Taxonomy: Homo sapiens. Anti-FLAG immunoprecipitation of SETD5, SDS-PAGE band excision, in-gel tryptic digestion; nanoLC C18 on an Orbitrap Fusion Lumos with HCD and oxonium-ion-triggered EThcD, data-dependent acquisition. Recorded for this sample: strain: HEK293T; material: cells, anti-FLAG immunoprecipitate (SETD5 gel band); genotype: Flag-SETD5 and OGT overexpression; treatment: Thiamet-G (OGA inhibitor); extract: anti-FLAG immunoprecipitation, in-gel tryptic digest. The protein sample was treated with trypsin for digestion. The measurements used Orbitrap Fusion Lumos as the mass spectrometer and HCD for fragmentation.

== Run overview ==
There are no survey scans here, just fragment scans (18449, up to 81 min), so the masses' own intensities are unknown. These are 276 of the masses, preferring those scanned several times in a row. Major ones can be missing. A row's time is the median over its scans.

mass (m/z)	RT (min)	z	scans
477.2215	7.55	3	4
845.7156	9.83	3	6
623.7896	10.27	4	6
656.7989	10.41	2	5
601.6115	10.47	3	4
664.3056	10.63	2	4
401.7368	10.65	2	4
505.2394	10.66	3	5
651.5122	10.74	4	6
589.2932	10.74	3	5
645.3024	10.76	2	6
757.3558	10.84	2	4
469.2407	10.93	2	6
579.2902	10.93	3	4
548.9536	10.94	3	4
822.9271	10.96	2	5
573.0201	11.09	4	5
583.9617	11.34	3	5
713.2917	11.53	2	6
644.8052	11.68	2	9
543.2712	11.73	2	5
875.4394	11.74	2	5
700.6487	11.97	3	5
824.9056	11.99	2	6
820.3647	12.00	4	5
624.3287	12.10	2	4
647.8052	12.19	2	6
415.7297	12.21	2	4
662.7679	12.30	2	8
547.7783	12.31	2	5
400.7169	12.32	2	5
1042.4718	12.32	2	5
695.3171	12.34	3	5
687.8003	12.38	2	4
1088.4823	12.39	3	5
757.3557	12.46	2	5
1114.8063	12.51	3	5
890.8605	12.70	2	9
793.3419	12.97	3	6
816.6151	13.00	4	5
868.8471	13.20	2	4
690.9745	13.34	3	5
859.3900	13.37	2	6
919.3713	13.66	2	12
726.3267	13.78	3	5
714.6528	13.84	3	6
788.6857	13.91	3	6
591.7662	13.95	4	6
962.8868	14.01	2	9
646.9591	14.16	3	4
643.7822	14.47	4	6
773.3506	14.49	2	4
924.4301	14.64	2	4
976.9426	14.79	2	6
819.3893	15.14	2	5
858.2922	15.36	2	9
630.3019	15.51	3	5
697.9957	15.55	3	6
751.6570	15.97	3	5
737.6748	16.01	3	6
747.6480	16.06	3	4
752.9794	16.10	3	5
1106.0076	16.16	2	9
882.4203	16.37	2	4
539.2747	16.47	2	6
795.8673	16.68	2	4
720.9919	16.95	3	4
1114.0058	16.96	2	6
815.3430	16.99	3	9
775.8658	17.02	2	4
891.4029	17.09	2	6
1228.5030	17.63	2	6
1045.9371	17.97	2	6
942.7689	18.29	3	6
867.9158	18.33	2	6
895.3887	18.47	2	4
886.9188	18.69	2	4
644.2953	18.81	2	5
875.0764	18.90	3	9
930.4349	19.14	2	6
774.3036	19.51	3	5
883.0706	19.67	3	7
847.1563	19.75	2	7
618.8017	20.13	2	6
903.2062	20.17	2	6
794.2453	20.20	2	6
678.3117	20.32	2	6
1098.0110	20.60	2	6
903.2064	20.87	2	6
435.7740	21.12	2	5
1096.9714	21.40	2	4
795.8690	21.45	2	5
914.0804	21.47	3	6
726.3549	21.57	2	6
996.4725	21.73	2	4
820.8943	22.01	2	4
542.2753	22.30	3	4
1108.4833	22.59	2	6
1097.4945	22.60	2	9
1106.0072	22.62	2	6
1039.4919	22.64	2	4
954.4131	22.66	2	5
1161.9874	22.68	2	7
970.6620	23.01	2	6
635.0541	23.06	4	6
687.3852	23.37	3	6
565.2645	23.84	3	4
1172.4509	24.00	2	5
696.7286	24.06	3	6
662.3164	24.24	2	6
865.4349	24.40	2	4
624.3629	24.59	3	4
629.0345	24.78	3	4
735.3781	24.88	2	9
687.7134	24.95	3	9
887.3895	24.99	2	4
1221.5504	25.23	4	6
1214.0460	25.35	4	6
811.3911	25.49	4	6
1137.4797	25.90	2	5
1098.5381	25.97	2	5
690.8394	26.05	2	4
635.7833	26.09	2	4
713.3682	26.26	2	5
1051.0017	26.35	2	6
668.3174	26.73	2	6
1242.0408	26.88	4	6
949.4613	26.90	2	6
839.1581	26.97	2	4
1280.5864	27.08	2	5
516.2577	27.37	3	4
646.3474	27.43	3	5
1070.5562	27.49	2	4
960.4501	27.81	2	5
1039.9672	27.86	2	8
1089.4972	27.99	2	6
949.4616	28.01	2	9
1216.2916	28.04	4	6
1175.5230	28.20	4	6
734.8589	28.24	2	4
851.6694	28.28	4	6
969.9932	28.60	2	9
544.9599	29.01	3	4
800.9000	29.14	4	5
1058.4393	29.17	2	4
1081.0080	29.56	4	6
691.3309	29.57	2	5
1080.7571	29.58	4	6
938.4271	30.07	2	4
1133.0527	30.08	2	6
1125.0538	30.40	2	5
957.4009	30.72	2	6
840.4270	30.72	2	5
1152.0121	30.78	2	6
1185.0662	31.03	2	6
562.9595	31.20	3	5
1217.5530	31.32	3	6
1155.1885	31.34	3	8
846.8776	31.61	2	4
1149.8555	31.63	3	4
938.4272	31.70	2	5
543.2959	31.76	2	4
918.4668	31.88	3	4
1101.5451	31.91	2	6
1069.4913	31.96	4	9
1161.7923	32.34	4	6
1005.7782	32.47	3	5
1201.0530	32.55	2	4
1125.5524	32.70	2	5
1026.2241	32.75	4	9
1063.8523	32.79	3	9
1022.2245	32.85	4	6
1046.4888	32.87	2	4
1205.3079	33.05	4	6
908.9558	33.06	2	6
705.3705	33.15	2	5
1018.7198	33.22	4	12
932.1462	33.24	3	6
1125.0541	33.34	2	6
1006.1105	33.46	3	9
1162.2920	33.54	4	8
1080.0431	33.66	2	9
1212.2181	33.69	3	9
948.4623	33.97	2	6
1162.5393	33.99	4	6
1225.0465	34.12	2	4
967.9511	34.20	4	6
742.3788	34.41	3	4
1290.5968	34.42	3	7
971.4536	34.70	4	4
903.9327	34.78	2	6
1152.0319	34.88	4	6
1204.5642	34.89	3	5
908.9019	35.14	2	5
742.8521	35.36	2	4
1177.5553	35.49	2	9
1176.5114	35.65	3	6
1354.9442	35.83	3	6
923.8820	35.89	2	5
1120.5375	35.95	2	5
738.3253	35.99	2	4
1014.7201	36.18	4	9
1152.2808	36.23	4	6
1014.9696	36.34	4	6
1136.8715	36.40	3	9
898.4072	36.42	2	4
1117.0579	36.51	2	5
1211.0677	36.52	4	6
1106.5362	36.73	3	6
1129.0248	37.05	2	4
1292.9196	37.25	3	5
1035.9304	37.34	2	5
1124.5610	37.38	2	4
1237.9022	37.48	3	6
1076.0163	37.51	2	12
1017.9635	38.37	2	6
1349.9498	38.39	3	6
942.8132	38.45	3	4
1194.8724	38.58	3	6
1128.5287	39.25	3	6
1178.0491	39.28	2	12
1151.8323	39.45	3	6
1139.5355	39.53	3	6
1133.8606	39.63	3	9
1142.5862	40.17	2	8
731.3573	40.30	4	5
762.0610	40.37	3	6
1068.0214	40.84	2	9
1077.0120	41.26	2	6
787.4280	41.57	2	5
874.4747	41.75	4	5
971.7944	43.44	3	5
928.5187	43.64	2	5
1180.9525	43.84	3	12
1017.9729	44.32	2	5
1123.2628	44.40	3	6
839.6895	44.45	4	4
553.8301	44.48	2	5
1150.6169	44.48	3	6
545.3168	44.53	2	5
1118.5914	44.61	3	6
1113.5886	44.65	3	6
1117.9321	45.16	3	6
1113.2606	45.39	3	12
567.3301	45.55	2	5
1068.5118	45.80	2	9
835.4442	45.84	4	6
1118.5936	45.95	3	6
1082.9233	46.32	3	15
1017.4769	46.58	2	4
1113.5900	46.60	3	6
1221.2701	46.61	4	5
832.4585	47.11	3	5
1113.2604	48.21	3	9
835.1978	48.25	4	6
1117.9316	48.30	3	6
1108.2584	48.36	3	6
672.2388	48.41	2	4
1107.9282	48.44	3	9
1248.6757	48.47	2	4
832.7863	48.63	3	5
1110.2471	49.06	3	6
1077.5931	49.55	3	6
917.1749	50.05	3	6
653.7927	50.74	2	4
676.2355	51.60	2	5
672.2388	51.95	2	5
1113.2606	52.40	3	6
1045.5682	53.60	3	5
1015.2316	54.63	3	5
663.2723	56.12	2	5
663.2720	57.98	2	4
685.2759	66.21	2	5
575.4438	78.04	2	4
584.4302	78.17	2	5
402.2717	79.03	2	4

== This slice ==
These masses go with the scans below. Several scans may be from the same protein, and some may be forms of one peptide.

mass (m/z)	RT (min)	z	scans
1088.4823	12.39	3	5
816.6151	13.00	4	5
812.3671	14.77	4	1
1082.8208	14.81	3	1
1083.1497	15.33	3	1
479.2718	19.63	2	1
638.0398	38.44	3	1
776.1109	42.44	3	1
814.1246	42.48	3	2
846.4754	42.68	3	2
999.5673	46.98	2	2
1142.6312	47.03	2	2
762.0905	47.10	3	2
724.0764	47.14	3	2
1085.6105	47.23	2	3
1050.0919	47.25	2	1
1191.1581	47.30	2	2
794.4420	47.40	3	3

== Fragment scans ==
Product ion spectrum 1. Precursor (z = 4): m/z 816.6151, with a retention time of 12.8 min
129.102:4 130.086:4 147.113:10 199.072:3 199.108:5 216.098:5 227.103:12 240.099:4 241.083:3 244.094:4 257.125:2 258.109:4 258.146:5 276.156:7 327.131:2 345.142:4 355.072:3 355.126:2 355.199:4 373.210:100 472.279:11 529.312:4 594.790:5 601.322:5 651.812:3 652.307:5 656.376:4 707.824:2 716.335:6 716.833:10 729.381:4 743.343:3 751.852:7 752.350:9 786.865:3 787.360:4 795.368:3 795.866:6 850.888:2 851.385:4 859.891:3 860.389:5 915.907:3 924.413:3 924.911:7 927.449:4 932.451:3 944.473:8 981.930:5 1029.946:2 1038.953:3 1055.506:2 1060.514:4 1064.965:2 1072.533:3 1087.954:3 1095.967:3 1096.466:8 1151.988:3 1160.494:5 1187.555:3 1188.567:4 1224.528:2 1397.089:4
Ion assignments: 373.210 [y3], 227.103 [int(PE)], 472.279 [y4], 716.833 [b11++ iso1], 147.113 [y1], 752.350 [b12++ iso1], 944.473 [y8], 1096.466 [b18++], 276.156 [y2], 751.852 [b12++], 716.335 [b11++], 199.108 [int(PE-CO)], 216.098 [int(QS)], 860.389 [b14++ iso1], 258.146 [y2-H2O], 594.790 [b9++], 601.322 [y5], 1160.494 [b19++], 981.930 [b16++], 345.142 [int(SQE)], 927.449 [y8-NH3], 244.094 [int(NE)], 258.109 [int(EQ)], 851.385 [b14-NH3++], 130.086 [y1-NH3], 1060.514 [b8], 129.102 [y1-H2O], 656.376 [b5], 1188.567 [b9], 729.381 [y6], 240.099 [int(EQ-H2O)], 355.199 [y3-H2O], 743.343 [b12-NH3++], 651.812 [b10++], 1038.953 [b17++], 1072.533 [y9], 915.907 [b15-NH3++], 924.413 [b15++], 1087.954 [b18-NH3++], 1187.555 [y10], 1151.988 [b19-NH3++], 795.368 [b13++], 859.891 [b14++], 932.451 [b7], 257.125 [int(QQ)], 1224.528 [b20++], 707.824 [b11-NH3++], 850.888 [b14-H2O++], 1029.946 [b17-H2O++], 1055.506 [y9-NH3], 327.131 [int(SQE-H2O)]
Peptide call: RKELEM[Oxidation]EQQNEASEEN[Deamidated]NDQQSQEVPEK
Confidence in the match: favoured, 80%
Could also be: RKELEM[Oxidation]EQQNEASEENN[Deamidated]DQQSQEVPEK - outside chance, 10%

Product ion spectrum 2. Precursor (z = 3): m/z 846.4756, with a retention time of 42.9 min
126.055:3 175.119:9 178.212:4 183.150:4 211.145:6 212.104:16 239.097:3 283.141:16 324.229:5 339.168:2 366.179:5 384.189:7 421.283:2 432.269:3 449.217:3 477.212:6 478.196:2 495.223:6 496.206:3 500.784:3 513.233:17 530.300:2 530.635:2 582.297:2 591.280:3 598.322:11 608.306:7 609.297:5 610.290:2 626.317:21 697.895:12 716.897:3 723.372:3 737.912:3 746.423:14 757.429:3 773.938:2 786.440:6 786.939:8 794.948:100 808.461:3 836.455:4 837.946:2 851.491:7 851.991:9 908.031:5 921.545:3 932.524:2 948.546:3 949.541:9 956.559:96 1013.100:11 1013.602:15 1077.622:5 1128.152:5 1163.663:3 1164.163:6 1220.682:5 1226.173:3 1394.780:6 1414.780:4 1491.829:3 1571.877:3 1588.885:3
Ion assignments: 794.948 [y15++], 956.559 [y18++], 626.317 [b6], 513.233 [b5], 212.104 [b2], 283.141 [b3], 1013.602 [y19++ iso1], 746.423 [y14++], 697.895 [y13++], 1013.100 [y19++], 598.322 [a6], 851.991 [y16++ iso1], 175.119 [y1], 949.541 [b9], 786.939 [y15-NH3++ iso1], 608.306 [b6-H2O], 384.189 [b4], 851.491 [y16++], 211.145 [int(LP)], 786.440 [y15-NH3++], 1394.780 [y13], 495.223 [b5-H2O], 1164.163 [y22++ iso1], 1077.622 [y20++], 1128.152 [y21++], 366.179 [b4-H2O], 908.031 [y17++], 1220.682 [y23++], 324.229 [int(LPL)], 836.455 [b8], 183.150 [int(LP-CO)], 921.545 [a9], 1588.885 [y15], 1491.829 [y14], 1163.663 [y22++], 496.206 [b5-NH3], 432.269 [y3], 737.912 [y14-NH3++], 808.461 [a8], 723.372 [b7], 500.784 [y9++], 421.283 [int(PLLP)]
Peptide call: PNATELPLLPPPPSLPTIGAETRR
Confidence in the match: secure, 99%
Could also be: n/a

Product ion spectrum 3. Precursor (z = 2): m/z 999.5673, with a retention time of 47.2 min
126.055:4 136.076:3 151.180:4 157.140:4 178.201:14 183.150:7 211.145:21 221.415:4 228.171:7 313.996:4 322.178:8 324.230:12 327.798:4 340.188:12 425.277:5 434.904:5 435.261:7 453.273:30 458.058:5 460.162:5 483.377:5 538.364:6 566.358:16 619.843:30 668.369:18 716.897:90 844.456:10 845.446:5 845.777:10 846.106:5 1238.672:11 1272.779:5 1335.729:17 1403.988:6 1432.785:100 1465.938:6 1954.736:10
Ion assignments: 1432.785 [y14], 716.897 [y14++], 453.273 [b4], 619.843 [y12++], 211.145 [int(LP)], 668.369 [y13++], 1335.729 [y13], 566.358 [b5], 324.230 [int(LPL)], 340.188 [b3], 1238.672 [y12], 844.456 [y8], 322.178 [b3-H2O], 183.150 [int(LP-CO)], 435.261 [b4-H2O], 538.364 [a5], 425.277 [a4]
Peptide call: ELPLLPPPPSLPTIGAETR
Confidence in the match: probable, 90%
Could also be: n/a

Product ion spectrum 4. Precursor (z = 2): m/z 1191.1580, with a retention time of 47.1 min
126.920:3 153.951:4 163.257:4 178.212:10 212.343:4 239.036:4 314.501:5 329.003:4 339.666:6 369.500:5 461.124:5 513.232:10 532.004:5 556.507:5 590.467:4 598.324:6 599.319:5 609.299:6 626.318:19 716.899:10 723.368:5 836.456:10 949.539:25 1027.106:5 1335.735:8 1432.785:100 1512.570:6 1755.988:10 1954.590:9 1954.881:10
Against scan 2, the neutral mass is about 156.10 Da lighter. Shared peaks include that scan's b5, b6, b7, b8 and b9. Shifted by that mass, divided by the ion's charge: that scan's y14 to 1335.735 (y13 here), y15 to 1432.785 (y14 here), y15++ to 716.899 (y14++ here).
Ion assignments: 1432.785 [y14], 949.539 [b9], 626.318 [b6], 716.899 [y14++], 513.232 [b5], 836.456 [b8], 1755.988 [y17], 1335.735 [y13], 598.324 [a6], 609.299 [b6-NH3], 723.368 [b7]
Peptide call: PNATELPLLPPPPSLPTIGAETR
Confidence in the match: probable, 90%
Could also be: n/a

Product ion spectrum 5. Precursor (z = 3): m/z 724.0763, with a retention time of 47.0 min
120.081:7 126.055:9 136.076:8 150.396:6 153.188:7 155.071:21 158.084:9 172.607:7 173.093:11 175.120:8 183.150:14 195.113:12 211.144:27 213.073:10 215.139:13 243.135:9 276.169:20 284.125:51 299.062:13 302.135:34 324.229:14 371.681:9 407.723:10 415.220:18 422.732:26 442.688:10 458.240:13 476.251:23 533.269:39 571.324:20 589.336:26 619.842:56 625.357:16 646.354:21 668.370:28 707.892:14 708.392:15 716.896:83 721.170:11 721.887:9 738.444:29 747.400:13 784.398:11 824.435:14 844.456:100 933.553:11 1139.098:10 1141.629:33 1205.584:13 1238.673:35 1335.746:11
Relative to scan 3, the neutral mass is about 172.09 Da heavier. Shared peaks include that scan's y8, y12, y12++, y13++ and y14++. Shifted by that mass: that scan's b4 to 625.357 (b6 here), b5 to 738.444 (b7 here).
Ion assignments: 844.456 [y8], 716.896 [y14++], 619.842 [y12++], 284.125 [b3-H2O], 533.269 [y5], 1238.673 [y12], 302.135 [b3], 1141.629 [y11], 738.444 [b7], 668.370 [y13++], 211.144 [int(LP)], 422.732 [y8++], 589.336 [int(PPPPSL)], 476.251 [y4], 646.354 [y6], 276.169 [y2], 415.220 [b4], 625.357 [b6], 708.392 [y14-H2O++ iso1], 183.150 [int(LP-CO)], 324.229 [int(LPL)], 707.892 [y14-H2O++], 215.139 [int(TI)], 747.400 [y7], 458.240 [y4-H2O], 195.113 [int(PP)], 173.093 [b2], 243.135 [int(EL)], 175.120 [y1]
Peptide call: ATELPLLPPPPSLPTIGAETR
Confidence in the match: secure, 99%
Could also be: n/a

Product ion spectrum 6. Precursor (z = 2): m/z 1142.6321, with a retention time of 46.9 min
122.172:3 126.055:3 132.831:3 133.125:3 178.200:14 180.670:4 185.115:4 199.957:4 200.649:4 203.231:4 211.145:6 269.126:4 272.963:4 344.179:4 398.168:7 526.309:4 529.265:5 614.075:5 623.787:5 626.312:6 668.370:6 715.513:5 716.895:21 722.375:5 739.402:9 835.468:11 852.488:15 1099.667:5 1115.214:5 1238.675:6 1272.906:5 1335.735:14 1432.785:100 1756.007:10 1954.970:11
Against scan 4, the neutral mass is about 97.05 Da lighter. The peaks in common include that scan's y13, y14, y14++ and y17. Moved by the same mass: scan 4's b6 to 529.265 (b5 here), b7 to 626.312 (b6 here), b8 to 739.402 (b7 here), b9 to 852.488 (b8 here).
Ion assignments: 1432.785 [y14], 716.895 [y14++], 852.488 [b8], 1335.735 [y13], 835.468 [b8-NH3], 1756.007 [y17], 739.402 [b7], 398.168 [b4-H2O], 626.312 [b6], 668.370 [y13++], 1238.675 [y12], 211.145 [int(LP)], 529.265 [b5], 722.375 [b7-NH3], 269.126 [b3-H2O]
Peptide call: NATELPLLPPPPSLPTIGAETR
Confidence in the match: probable, 90%
Could also be: n/a

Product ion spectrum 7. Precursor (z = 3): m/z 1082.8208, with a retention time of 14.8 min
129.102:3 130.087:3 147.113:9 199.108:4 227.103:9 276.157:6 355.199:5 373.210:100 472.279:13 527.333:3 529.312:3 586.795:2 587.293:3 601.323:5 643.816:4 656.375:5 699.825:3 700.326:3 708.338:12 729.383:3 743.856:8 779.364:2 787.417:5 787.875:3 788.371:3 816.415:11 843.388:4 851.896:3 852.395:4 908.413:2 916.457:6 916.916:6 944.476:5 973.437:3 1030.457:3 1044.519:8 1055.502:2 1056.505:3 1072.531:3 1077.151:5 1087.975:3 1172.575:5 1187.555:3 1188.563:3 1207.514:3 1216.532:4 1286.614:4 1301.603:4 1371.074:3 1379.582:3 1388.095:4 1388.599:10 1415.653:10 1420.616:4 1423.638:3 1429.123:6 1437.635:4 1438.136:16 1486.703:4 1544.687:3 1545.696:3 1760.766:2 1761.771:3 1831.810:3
Ion assignments: 373.210 [y3], 472.279 [y4], 708.338 [b11++], 816.415 [y7], 1415.653 [b11], 1388.599 [b23++ iso1], 227.103 [int(PE)], 147.113 [y1], 1044.519 [b8], 743.856 [b12++], 276.157 [y2], 916.457 [b7], 1429.123 [b24-NH3++], 656.375 [b5], 601.323 [y5], 1077.151 [precursor-NH3+++], 1172.575 [b9], 787.417 [b6], 944.476 [y8], 355.199 [y3-H2O], 643.816 [b10++], 1437.635 [b24++], 199.108 [int(PE-CO)], 852.395 [b14++ iso1], 1301.603 [y11], 1486.703 [b12], 843.388 [b14-NH3++], 1388.095 [b23++], 1286.614 [b10], 1545.696 [y26++], 1072.531 [y9], 700.326 [b11-NH3++ iso1], 1188.563 [y10 iso1], 1087.975 [b18++], 1187.555 [y10], 729.383 [y6], 587.293 [b9++ iso1], 699.825 [b11-NH3++], 130.087 [y1-NH3], 973.437 [b16++], 1379.582 [b23-NH3++], 1544.687 [y13], 1030.457 [b17++], 527.333 [b4], 1056.505 [y9-NH3 iso1], 1831.810 [b15], 129.102 [y1-H2O], 1207.514 [b20-NH3++], 851.896 [b14++], 1761.771 [y15 iso1], 586.795 [b9++], 1055.502 [y9-NH3], 1760.766 [y15]
Peptide call: RKELEMEQQNEASEENNDQQSQEVPEK
Confidence in the match: secure, 99%
Could also be: n/a

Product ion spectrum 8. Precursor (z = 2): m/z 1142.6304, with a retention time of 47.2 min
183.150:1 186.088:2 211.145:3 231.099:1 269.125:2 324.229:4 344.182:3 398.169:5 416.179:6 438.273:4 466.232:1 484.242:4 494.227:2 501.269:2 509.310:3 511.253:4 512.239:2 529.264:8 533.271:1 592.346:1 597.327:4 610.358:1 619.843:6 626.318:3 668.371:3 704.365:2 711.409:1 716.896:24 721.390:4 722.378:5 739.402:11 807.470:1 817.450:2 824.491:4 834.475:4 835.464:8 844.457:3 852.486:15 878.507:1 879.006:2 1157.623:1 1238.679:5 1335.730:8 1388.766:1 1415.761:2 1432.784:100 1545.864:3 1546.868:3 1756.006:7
Same precursor as scan 6 and at about the same time. Shared peaks include scan 6's b7, b8, y12, y13, y13++, y14, y14++ and y17.
Ion assignments: 1432.784 [y14], 716.896 [y14++], 852.486 [b8], 739.402 [b7], 529.264 [b5], 835.464 [b8-NH3], 1335.730 [y13], 1756.006 [y17], 416.179 [b4], 619.843 [y12++], 722.378 [b7-NH3], 1238.679 [y12], 398.169 [b4-H2O], 324.229 [int(LPL)], 511.253 [b5-H2O], 834.475 [b8-H2O], 721.390 [b7-H2O], 824.491 [a8], 626.318 [b6], 844.457 [y8], 668.371 [y13++], 211.145 [int(LP)], 1546.868 [y15 iso1], 344.182 [int(TEL)], 1545.864 [y15], 501.269 [a5], 1415.761 [y14-NH3], 269.125 [b3-H2O], 512.239 [b5-NH3], 186.088 [b2], 879.006 [y17++ iso1], 711.409 [a7], 231.099 [int(TE)], 533.271 [y5], 183.150 [int(LP-CO)], 878.507 [y17++]
Peptide call: NATELPLLPPPPSLPTIGAETR
Confidence in the match: probable, 90%
Could also be: n/a

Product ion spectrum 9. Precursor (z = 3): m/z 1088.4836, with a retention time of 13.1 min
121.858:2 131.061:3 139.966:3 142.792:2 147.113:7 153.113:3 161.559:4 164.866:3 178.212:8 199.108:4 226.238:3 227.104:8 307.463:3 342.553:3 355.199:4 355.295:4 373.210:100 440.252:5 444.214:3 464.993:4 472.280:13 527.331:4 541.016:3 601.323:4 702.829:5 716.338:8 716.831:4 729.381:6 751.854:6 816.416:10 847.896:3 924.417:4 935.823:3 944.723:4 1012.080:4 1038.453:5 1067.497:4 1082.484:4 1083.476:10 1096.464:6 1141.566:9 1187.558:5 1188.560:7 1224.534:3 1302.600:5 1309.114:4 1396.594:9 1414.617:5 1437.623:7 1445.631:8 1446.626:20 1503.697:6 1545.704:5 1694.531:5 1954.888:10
Compared with scan 7, this peptide measures about 16.99 Da heavier. Recurring here: that scan's b4, y1, y3, y4, y5, y6, y7 and y10. Shifted by that mass, divided by the ion's charge: scan 7's b18++ to 1096.464, b23++ to 1396.594.
Ion assignments: 373.210 [y3], 472.280 [y4], 816.416 [y7], 1396.594 [b23++], 227.104 [int(PE)], 716.338 [b11++], 147.113 [y1], 1437.623 [b24-NH3++], 1188.560 [b9], 1096.464 [b18++], 751.854 [b12++], 729.381 [y6], 1187.558 [y10], 1038.453 [y18++], 1302.600 [b10], 1545.704 [y13], 1414.617 [b11-NH3], 924.417 [b15++], 527.331 [b4], 199.108 [int(PE-CO)], 1082.484 [precursor-H2O+++], 601.323 [y5], 355.199 [y3-H2O], 444.214 [int(SQEV)], 1224.534 [b20++]
Peptide call: RKELEM[Oxidation]EQQNEASEENN[Deamidated]DQQSQEVPEK
Confidence in the match: favoured, 70%
Could also be: RKELEM[Oxidation]EQQNEASEEN[Deamidated]NDQQSQEVPEK - outside chance, 20%; RKELEM[Oxidation]EQQNEASEENNDQQSQEVPEK via the M+1 peak - outside chance, 5%

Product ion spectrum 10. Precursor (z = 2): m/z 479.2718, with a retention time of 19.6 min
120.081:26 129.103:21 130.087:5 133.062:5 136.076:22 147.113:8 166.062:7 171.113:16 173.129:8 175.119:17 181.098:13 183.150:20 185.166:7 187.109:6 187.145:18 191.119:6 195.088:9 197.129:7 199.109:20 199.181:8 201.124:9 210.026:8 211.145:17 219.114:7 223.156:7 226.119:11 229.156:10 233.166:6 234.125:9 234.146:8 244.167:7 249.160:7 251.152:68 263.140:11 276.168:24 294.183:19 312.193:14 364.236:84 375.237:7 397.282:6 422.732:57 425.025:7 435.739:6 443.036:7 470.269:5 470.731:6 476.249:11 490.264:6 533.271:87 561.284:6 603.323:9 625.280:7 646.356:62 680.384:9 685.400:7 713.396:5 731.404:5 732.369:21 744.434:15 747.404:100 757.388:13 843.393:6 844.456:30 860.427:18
Compared with scan 5, this peptide measures about 1212.68 Da lighter. Shared peaks include that scan's y1, y2, y4, y5, y6, y7, y8 and y8++.
Ion assignments: 747.404 [y7], 533.271 [y5], 646.356 [y6], 422.732 [y8++], 844.456 [y8], 276.168 [y2], 199.109 [int(PT)], 183.150 [a2], 294.183 [b3-H2O], 175.119 [y1], 211.145 [b2], 171.113 [int(IG)], 312.193 [b3], 181.098 [int(PT-H2O)], 476.249 [y4], 470.269 [precursor-H2O++]
Peptide call: LPTIGAETR
Confidence in the match: secure, 99%
Could also be: n/a

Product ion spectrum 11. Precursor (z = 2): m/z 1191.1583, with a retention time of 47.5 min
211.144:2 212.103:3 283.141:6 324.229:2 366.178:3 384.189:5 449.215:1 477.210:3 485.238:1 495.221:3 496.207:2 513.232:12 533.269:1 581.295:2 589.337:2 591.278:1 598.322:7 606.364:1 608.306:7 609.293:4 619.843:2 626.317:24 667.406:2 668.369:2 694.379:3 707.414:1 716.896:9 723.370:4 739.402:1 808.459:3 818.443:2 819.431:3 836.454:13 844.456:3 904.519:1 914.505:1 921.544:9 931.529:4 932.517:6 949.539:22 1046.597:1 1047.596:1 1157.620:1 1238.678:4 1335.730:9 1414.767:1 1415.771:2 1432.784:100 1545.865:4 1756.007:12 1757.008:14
The same precursor as scan 4 and at about the same time. Shared peaks include scan 4's b6, b7, b8, b9, y13, y14, y14++ and y17.
Ion assignments: 1432.784 [y14], 626.317 [b6], 949.539 [b9], 1757.008 [y17 iso1], 836.454 [b8], 1756.007 [y17], 513.232 [b5], 1335.730 [y13], 921.544 [a9], 716.896 [y14++], 608.306 [b6-H2O], 598.322 [a6], 283.141 [b3], 932.517 [b9-NH3], 384.189 [b4], 609.293 [b6-NH3], 931.529 [b9-H2O], 1238.678 [y12], 723.370 [b7], 1545.865 [y15], 808.459 [a8], 212.103 [b2], 366.178 [b4-H2O], 495.221 [b5-H2O], 819.431 [b8-NH3], 844.456 [y8], 818.443 [b8-H2O], 324.229 [int(LPL)], 619.843 [y12++], 496.207 [b5-NH3], 1415.771 [y14-H2O iso1], 668.369 [y13++], 589.337 [int(PPPPSL)], 211.144 [int(LP)], 1414.767 [y14-H2O], 1047.596 [b10 iso1], 1046.597 [b10], 533.269 [y5], 485.238 [a5]
Peptide call: PNATELPLLPPPPSLPTIGAETR
Confidence in the match: secure, 99%
Could also be: n/a

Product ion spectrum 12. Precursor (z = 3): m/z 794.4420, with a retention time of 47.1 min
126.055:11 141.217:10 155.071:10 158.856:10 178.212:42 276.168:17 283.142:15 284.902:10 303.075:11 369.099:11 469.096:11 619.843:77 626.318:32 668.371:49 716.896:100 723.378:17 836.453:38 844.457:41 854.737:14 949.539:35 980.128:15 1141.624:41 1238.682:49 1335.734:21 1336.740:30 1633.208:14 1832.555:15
The same neutral mass as scan 11, at another charge and at about the same time. Recurring here: that scan's b8, b9, y8, y12, y12++, y13, y13++ and y14++.
Ion assignments: 716.896 [y14++], 619.843 [y12++], 1238.682 [y12], 668.371 [y13++], 1141.624 [y11], 844.457 [y8], 836.453 [b8], 949.539 [b9], 626.318 [b6], 1336.740 [y13 iso1], 1335.734 [y13], 723.378 [b7], 276.168 [y2], 283.142 [b3]
Peptide call: PNATELPLLPPPPSLPTIGAETR
Confidence in the match: probable, 90%
Could also be: n/a

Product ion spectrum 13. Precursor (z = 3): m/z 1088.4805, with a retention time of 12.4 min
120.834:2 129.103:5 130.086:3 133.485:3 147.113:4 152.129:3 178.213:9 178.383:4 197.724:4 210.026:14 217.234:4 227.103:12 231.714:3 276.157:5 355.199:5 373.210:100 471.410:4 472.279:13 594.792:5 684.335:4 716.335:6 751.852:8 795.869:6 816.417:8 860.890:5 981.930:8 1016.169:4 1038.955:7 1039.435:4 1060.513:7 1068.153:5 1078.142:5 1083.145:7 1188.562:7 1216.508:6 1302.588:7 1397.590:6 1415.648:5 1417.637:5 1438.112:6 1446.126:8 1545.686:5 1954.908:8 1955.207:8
Ion assignments: 373.210 [y3], 472.279 [y4], 227.103 [int(PE)], 1446.126 [b24++], 751.852 [b12++], 816.417 [y7], 1038.955 [b17++], 1302.588 [y11], 1188.562 [b9], 1060.513 [b8], 716.335 [b11++], 594.792 [b9++], 1545.686 [y13], 276.157 [y2], 355.199 [y3-H2O], 129.103 [y1-H2O], 147.113 [y1], 130.086 [y1-NH3]
Peptide call: RKELEM[Oxidation]EQQNEASEENN[Deamidated]DQQSQEVPEK
Confidence in the match: uncertain, 40%
Could also be: RKELEM[Oxidation]EQQNEASEEN[Deamidated]NDQQSQEVPEK - outside chance, 35%

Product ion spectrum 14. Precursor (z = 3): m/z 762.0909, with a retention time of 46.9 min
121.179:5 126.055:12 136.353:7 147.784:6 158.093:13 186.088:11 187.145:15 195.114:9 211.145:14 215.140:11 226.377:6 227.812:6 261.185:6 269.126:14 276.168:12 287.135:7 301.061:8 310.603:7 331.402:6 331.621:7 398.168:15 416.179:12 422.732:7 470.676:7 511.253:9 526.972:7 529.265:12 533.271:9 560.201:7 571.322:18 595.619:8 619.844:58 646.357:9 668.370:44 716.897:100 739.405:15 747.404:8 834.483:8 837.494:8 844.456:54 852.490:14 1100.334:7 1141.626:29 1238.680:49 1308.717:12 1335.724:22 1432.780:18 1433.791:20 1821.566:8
Same neutral mass as scan 6, at another charge and at about the same time. Shared peaks include scan 6's b5, b7, b8, y12, y13, y13++, y14 and y14++.
Ion assignments: 716.897 [y14++], 619.844 [y12++], 844.456 [y8], 1238.680 [y12], 668.370 [y13++], 1141.626 [y11], 1335.724 [y13], 1433.791 [y14 iso1], 571.322 [y11++], 1432.780 [y14], 739.405 [b7], 398.168 [b4-H2O], 187.145 [int(TI-CO)], 211.145 [int(LP)], 852.490 [b8], 269.126 [b3-H2O], 158.093 [a2], 529.265 [b5], 276.168 [y2], 416.179 [b4], 186.088 [b2], 215.140 [int(TI)], 511.253 [b5-H2O], 533.271 [y5], 195.114 [int(PP)], 646.357 [y6], 834.483 [b8-H2O], 747.404 [y7], 422.732 [y8++], 287.135 [b3]
Peptide call: NATELPLLPPPPSLPTIGAETR
Confidence in the match: secure, 99%
Could also be: n/a

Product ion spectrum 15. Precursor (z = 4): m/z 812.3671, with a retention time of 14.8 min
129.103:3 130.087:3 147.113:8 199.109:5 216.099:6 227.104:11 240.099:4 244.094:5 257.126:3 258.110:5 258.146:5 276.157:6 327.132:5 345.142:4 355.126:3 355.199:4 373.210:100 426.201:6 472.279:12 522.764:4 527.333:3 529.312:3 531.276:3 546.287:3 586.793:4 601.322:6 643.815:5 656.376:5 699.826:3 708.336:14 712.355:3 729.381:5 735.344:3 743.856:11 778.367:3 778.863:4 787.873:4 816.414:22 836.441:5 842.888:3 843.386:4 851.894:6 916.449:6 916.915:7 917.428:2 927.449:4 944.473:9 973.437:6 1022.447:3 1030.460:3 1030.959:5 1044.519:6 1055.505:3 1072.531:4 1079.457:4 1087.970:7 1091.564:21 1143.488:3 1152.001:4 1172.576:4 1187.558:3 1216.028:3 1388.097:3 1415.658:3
The same neutral mass as scan 7, in a different charge state and at about the same time. The peaks in common include that scan's y3, y4, y5, y6, y7, y8, y9 and y10.
Ion assignments: 373.210 [y3], 816.414 [y7], 708.336 [b11++], 472.279 [y4], 743.856 [b12++], 227.104 [int(PE)], 944.473 [y8], 147.113 [y1], 1087.970 [b18++], 851.894 [b14++], 276.157 [y2], 1044.519 [b8], 216.099 [int(QS)], 973.437 [b16++], 601.322 [y5], 244.094 [int(NE)], 656.376 [b5], 729.381 [y6], 1030.959 [b17++ iso1], 258.110 [int(EQ)], 643.815 [b10++], 199.109 [int(PE-CO)], 258.146 [y2-H2O], 327.132 [int(SQE-H2O)], 345.142 [int(SQE)], 586.793 [b9++], 1152.001 [b19++], 355.199 [y3-H2O], 843.386 [b14-NH3++], 522.764 [b8++], 1079.457 [b18-NH3++], 927.449 [y8-NH3], 240.099 [int(EQ-H2O)], 1172.576 [b9], 778.863 [b13-NH3++], 1072.531 [y9], 842.888 [b14-H2O++], 1055.505 [y9-NH3], 1415.658 [b11], 130.087 [y1-NH3], 778.367 [b13-H2O++], 1216.028 [b20++], 1187.558 [y10], 1030.460 [b17++], 129.103 [y1-H2O], 735.344 [b12-NH3++], 1388.097 [b23++], 712.355 [y6-NH3], 527.333 [b4], 1143.488 [b19-NH3++], 257.126 [int(QQ)], 699.826 [b11-NH3++]
Peptide call: RKELEMEQQNEASEENNDQQSQEVPEK
Confidence in the match: secure, 98%
Could also be: n/a

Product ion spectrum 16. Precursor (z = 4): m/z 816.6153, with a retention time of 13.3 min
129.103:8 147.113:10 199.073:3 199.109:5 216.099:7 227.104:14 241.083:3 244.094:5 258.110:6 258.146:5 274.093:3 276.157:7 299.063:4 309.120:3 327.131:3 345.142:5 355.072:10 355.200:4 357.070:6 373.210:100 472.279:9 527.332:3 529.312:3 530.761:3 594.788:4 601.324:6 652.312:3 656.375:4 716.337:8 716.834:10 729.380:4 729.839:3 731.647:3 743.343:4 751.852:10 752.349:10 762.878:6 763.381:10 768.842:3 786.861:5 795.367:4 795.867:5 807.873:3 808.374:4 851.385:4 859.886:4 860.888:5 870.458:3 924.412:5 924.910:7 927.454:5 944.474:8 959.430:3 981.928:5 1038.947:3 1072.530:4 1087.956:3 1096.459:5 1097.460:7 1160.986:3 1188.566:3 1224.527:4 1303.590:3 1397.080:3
Compared with scan 7, the neutral mass is about 16.99 Da heavier. Shared peaks include scan 7's y1, y2, y3, y4, y5, y6, y8 and y9. Shifted by that mass, divided by the ion's charge: that scan's b16++ to 981.928, b17++ to 1038.947, b18++ to 1096.459.
Ion assignments: 373.210 [y3], 227.104 [int(PE)], 147.113 [y1], 752.349 [b12++ iso1], 716.834 [b11++ iso1], 751.852 [b12++], 472.279 [y4], 716.337 [b11++], 129.103 [y1-H2O], 944.474 [y8], 276.157 [y2], 924.910 [b15++ iso1], 216.099 [int(QS)], 601.324 [y5], 258.110 [int(EQ)], 345.142 [int(SQE)], 924.412 [b15++], 199.109 [int(PE-CO)], 1096.459 [b18++], 786.861 [b13-NH3++], 795.867 [b13++ iso1], 981.928 [b16++], 258.146 [y2-H2O], 927.454 [y8-NH3], 244.094 [int(NE)], 1224.527 [b20++], 729.380 [y6], 1072.530 [y9], 594.788 [b9++], 795.367 [b13++], 859.886 [b14++], 656.375 [b5], 355.200 [y3-H2O], 743.343 [b12-NH3++], 1188.566 [b9], 1038.947 [b17++], 1087.956 [b18-NH3++], 327.131 [int(SQE-H2O)], 527.332 [b4], 530.761 [b8++]
Peptide call: RKELEM[Oxidation]EQQNEASEEN[Deamidated]NDQQSQEVPEK
Confidence in the match: favoured, 80%
Could also be: RKELEM[Oxidation]EQQNEASEENN[Deamidated]DQQSQEVPEK - outside chance, 10%; RKELEM[Oxidation]EQQN[Deamidated]EASEENNDQQSQEVPEK - outside chance, 10%

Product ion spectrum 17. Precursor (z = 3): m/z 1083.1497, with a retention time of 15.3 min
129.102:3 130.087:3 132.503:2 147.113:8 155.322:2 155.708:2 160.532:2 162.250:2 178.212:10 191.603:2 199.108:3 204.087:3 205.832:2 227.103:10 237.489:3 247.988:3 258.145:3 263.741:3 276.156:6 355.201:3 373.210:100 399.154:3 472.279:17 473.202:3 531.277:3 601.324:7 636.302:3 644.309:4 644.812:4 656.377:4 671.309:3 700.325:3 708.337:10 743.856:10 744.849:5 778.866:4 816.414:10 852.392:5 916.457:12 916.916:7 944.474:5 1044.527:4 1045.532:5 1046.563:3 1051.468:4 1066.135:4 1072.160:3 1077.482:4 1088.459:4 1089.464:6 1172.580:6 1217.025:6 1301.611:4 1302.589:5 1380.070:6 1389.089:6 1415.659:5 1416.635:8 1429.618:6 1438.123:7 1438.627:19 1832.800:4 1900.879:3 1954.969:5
Ion assignments: 373.210 [y3], 1438.627 [b24++ iso1], 472.279 [y4], 916.457 [b7], 227.103 [int(PE)], 743.856 [b12++], 816.414 [y7], 708.337 [b11++], 1416.635 [y12], 147.113 [y1], 601.324 [y5], 1438.123 [b24++], 1172.580 [b9], 276.156 [y2], 1429.618 [b24-NH3++], 1380.070 [b23-NH3++], 1302.589 [y11], 1415.659 [b11], 944.474 [y8], 1045.532 [b8 iso1], 1044.527 [b8], 1832.800 [y16], 1077.482 [precursor-NH3+++], 778.866 [b13-NH3++], 656.377 [b5], 1088.459 [b18++], 355.201 [y3-H2O], 199.108 [int(PE-CO)], 258.145 [y2-H2O], 129.102 [y1-H2O], 130.087 [y1-NH3], 473.202 [int(QSQE)]
Peptide call: RKELEMEQQNEASEENN[Deamidated]DQQSQEVPEK
Confidence in the match: uncertain, 45%
Could also be: RKELEMEQQNEASEEN[Deamidated]NDQQSQEVPEK - uncertain, 40%; RKELEMEQQN[Deamidated]EASEENNDQQSQEVPEK - outside chance, 10%

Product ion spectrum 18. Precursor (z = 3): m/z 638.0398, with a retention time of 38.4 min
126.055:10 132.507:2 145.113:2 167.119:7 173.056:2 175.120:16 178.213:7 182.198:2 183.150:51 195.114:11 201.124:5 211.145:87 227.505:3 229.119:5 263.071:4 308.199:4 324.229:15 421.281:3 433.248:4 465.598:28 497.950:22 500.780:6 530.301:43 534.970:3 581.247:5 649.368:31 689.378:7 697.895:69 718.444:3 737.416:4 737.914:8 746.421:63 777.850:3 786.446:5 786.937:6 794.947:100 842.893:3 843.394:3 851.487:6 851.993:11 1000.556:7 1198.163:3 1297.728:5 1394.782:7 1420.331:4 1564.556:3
Against scan 2, this peptide measures about 625.31 Da lighter. The peaks in common include scan 2's y1, y9++, y13, y13++, y14++, y15++ and y16++. Shifted by that mass: that scan's b8 to 211.145 (b2 here), b9 to 324.229 (b3 here).
Ion assignments: 794.947 [y15++], 211.145 [b2], 697.895 [y13++], 746.421 [y14++], 183.150 [a2], 530.301 [y15+++], 649.368 [y12++], 175.120 [y1], 324.229 [b3], 195.114 [int(PP)], 851.993 [y16++ iso1], 737.914 [y14-NH3++], 1394.782 [y13], 689.378 [y6], 1000.556 [y9], 167.119 [int(PP-CO)], 851.487 [y16++], 500.780 [y9++], 1297.728 [y12], 201.124 [int(SL)], 737.416 [y14-H2O++], 308.199 [int(LPP)], 421.281 [b4]
Peptide call: PLLPPPPSLPTIGAETRR
Confidence in the match: probable, 90%
Could also be: n/a

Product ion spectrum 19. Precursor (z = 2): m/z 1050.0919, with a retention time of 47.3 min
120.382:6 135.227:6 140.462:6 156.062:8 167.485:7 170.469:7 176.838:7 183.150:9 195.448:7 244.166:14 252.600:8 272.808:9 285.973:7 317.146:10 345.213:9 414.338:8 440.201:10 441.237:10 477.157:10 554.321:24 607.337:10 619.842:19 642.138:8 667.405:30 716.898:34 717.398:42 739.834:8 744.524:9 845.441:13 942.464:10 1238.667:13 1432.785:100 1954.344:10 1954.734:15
Relative to scan 5, this peptide measures about 71.04 Da lighter. Recurring here: scan 5's y12++ and y14++. Shifted by that mass: that scan's b6 to 554.321 (b5 here), b7 to 667.405 (b6 here).
Ion assignments: 1432.785 [y14], 717.398 [y14++ iso1], 716.898 [y14++], 667.405 [b6], 554.321 [b5], 619.842 [y12++], 441.237 [b4]
Peptide call: TELPLLPPPPSLPTIGAETR
Confidence in the match: uncertain, 60%
Could also be: n/a

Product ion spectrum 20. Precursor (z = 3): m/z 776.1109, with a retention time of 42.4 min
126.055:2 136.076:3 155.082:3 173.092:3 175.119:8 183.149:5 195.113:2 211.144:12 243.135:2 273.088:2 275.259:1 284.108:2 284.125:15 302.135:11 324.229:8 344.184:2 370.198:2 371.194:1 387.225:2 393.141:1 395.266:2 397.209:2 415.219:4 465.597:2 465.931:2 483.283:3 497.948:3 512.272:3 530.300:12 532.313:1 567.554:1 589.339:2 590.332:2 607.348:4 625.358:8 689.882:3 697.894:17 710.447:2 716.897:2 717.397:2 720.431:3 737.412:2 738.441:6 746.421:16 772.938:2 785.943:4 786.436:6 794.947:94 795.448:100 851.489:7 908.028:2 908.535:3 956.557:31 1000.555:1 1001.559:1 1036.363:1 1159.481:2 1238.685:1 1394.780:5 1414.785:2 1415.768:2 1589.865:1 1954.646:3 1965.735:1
Compared with scan 5, the neutral mass is about 156.10 Da heavier. Recurring here: scan 5's b2, b3, b4, b6, b7 and y1. Shifted by that mass, divided by the ion's charge: scan 5's y8 to 1000.555 (y9 here), y12 to 1394.780 (y13 here), y12++ to 697.894 (y13++ here), y13++ to 746.421 (y14++ here), y14++ to 794.947 (y15++ here).
Ion assignments: 795.448 [y15++ iso1], 794.947 [y15++], 956.557 [y18++], 697.894 [y13++], 746.421 [y14++], 284.125 [b3-H2O], 211.144 [int(LP)], 302.135 [b3], 175.119 [y1], 625.358 [b6], 324.229 [int(LPL)], 851.489 [y16++], 786.436 [y15-NH3++], 738.441 [b7], 1394.780 [y13], 183.149 [int(LP-CO)], 785.943 [y15-H2O++], 415.219 [b4], 607.348 [b6-H2O], 155.082 [b2-H2O], 908.535 [y17++ iso1], 720.431 [b7-H2O], 173.092 [b2], 512.272 [b5], 344.184 [int(TEL)], 195.113 [int(PP)], 710.447 [a7], 589.339 [int(PPPPSL)], 397.209 [b4-H2O], 908.028 [y17++], 243.135 [int(EL)], 387.225 [a4], 737.412 [y14-H2O++], 1001.559 [y9 iso1], 1000.555 [y9], 371.194 [int(IGAE)]
Peptide call: ATELPLLPPPPSLPTIGAETRR
Confidence in the match: probable, 90%
Could also be: n/a

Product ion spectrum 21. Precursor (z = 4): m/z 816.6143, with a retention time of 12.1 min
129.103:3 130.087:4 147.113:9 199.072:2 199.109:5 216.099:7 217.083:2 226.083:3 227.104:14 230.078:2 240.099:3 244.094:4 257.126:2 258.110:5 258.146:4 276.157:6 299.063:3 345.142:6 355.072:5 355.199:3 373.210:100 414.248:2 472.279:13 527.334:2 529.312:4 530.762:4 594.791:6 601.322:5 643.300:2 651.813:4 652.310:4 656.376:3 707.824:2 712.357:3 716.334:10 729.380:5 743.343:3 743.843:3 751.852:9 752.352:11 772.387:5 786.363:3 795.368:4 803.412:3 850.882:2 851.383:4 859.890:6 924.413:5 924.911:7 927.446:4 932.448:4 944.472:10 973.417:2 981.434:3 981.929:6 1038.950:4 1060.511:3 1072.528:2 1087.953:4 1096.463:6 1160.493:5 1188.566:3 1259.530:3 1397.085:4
Relative to scan 7, this peptide measures about 16.99 Da heavier. Recurring here: that scan's y1, y2, y3, y4, y5, y6, y8 and y9. Moved by the same mass, divided by the ion's charge: scan 7's b16++ to 981.929, b17++ to 1038.950, b18++ to 1096.463.
Ion assignments: 373.210 [y3], 227.104 [int(PE)], 472.279 [y4], 752.352 [b12++ iso1], 944.472 [y8], 716.334 [b11++], 751.852 [b12++], 147.113 [y1], 924.911 [b15++ iso1], 216.099 [int(QS)], 594.791 [b9++], 981.929 [b16++], 276.157 [y2], 345.142 [int(SQE)], 859.890 [b14++], 1096.463 [b18++], 601.322 [y5], 199.109 [int(PE-CO)], 258.110 [int(EQ)], 924.413 [b15++], 729.380 [y6], 1160.493 [b19++], 244.094 [int(NE)], 927.446 [y8-NH3], 795.368 [b13++], 652.310 [b10++ iso1], 851.383 [b14-NH3++], 258.146 [y2-H2O], 651.813 [b10++], 530.762 [b8++], 932.448 [b7], 1038.950 [b17++], 1087.953 [b18-NH3++], 130.087 [y1-NH3], 743.843 [b12-NH3++ iso1], 1188.566 [b9], 1060.511 [b8], 786.363 [b13-H2O++], 240.099 [int(EQ-H2O)], 712.357 [y6-NH3], 355.199 [y3-H2O], 656.376 [b5], 743.343 [b12-NH3++], 129.103 [y1-H2O], 1259.530 [b21-NH3++], 803.412 [b6], 226.083 [int(NE-H2O)], 973.417 [b16-NH3++], 257.126 [int(QQ)], 707.824 [b11-NH3++], 230.078 [int(N[Deamidated]N)], 850.882 [b14-H2O++], 199.072 [int(SE-H2O)], 217.083 [int(SE)], 527.334 [b4], 414.248 [b3], 1072.528 [y9], 643.300 [b10-NH3++]
Peptide call: RKELEM[Oxidation]EQQNEASEEN[Deamidated]NDQQSQEVPEK
Confidence in the match: probable, 85%
Could also be: RKELEM[Oxidation]EQQNEASEENN[Deamidated]DQQSQEVPEK - outside chance, 10%

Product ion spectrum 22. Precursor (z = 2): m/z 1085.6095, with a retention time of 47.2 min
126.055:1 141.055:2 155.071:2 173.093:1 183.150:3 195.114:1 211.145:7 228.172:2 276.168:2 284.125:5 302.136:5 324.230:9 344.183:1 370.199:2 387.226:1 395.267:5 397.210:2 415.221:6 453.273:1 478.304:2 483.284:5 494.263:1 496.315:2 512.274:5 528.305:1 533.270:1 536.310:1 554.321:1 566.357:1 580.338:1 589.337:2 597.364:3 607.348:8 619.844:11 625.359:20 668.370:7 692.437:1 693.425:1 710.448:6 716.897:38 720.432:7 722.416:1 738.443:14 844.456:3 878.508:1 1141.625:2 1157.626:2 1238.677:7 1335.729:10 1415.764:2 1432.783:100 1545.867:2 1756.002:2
The same neutral mass as scan 5, in a different charge state and at about the same time. Recurring here: scan 5's y2, y5, y8, y11, y12, y12++, y13++ and y14++.
Ion assignments: 1432.783 [y14], 716.897 [y14++], 625.359 [b6], 738.443 [b7], 619.844 [y12++], 1335.729 [y13], 324.230 [int(LPL)], 607.348 [b6-H2O], 668.370 [y13++], 1238.677 [y12], 720.432 [b7-H2O], 211.145 [int(LP)], 710.448 [a7], 415.221 [b4], 302.136 [b3], 512.274 [b5], 284.125 [b3-H2O], 844.456 [y8], 183.150 [int(LP-CO)], 597.364 [a6], 1756.002 [y17], 1545.867 [y15], 1415.764 [y14-NH3], 589.337 [int(PPPPSL)], 1141.625 [y11], 397.210 [b4-H2O], 276.168 [y2], 195.114 [int(PP)], 387.226 [a4], 344.183 [int(TEL)], 533.270 [y5], 494.263 [b5-H2O], 453.273 [int(ELPL)], 173.093 [b2], 878.508 [y17++]
Peptide call: ATELPLLPPPPSLPTIGAETR
Confidence in the match: secure, 98%
Could also be: n/a

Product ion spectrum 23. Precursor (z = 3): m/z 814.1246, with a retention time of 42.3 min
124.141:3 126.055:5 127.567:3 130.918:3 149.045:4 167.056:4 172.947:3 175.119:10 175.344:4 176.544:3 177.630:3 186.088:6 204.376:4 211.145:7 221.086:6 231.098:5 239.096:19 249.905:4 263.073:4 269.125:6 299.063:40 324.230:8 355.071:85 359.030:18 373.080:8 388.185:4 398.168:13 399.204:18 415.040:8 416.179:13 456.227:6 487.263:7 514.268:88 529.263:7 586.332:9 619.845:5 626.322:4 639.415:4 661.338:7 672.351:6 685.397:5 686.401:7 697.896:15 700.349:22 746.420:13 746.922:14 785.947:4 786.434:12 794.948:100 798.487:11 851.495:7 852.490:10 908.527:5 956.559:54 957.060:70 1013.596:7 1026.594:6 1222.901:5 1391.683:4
Compared with scan 2, this peptide measures about 97.05 Da lighter. The peaks in common include scan 2's y1, y13++, y14++, y15++, y16++ and y18++. Moved by the same mass: that scan's b3 to 186.088 (b2 here), b5 to 416.179 (b4 here), b6 to 529.263 (b5 here), b7 to 626.322 (b6 here), b9 to 852.490 (b8 here).
Ion assignments: 794.948 [y15++], 957.060 [y18++ iso1], 956.559 [y18++], 697.896 [y13++], 746.922 [y14++ iso1], 398.168 [b4-H2O], 416.179 [b4], 746.420 [y14++], 786.434 [y15-NH3++], 175.119 [y1], 852.490 [b8], 324.230 [int(LPL)], 529.263 [b5], 851.495 [y16++], 269.125 [b3-H2O], 672.351 [y6-NH3], 186.088 [b2], 626.322 [b6], 785.947 [y15-H2O++], 388.185 [a4]
Peptide call: NATELPLLPPPPSLPTIGAETRR
Confidence in the match: probable, 90%
Could also be: n/a

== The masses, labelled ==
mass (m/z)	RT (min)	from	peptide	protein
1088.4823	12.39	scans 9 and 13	RKELEM[Oxidation]EQQNEASEENN[Deamidated]DQQSQEVPEK (modification uncertain)	SETD5
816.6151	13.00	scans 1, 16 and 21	RKELEM[Oxidation]EQQNEASEEN[Deamidated]NDQQSQEVPEK (site uncertain)	SETD5
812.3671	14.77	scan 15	RKELEMEQQNEASEENNDQQSQEVPEK	SETD5
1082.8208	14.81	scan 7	RKELEMEQQNEASEENNDQQSQEVPEK	SETD5
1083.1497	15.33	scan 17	RKELEMEQQNEASEENN[Deamidated]DQQSQEVPEK (site uncertain)	SETD5
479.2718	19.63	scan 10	LPTIGAETR	SETD5
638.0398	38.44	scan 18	PLLPPPPSLPTIGAETRR	SETD5
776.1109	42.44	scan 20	ATELPLLPPPPSLPTIGAETRR	SETD5
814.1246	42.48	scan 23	NATELPLLPPPPSLPTIGAETRR	SETD5
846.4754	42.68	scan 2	PNATELPLLPPPPSLPTIGAETRR	SETD5
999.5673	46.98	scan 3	ELPLLPPPPSLPTIGAETR	SETD5
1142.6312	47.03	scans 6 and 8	NATELPLLPPPPSLPTIGAETR	SETD5
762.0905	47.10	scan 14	NATELPLLPPPPSLPTIGAETR	SETD5
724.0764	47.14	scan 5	ATELPLLPPPPSLPTIGAETR	SETD5
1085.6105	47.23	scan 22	ATELPLLPPPPSLPTIGAETR	SETD5
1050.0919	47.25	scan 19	TELPLLPPPPSLPTIGAETR (uncertain)	SETD5, if the peptide is right
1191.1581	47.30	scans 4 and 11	PNATELPLLPPPPSLPTIGAETR	SETD5
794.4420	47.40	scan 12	PNATELPLLPPPPSLPTIGAETR	SETD5

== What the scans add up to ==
- Scans 1, 2, 3, 4, 5, 6, 7, 8, 9, 10, 11, 12, 14, 15, 16, 17, 18, 20, 21, 22 and 23: 10 peptides of Histone-lysine N-methyltransferase SETD5 (SETD5, Q9C0A6). These scans cover residues 418-441 and 446-472 of its 1442 residues. Scans 13 and 19 may belong here too.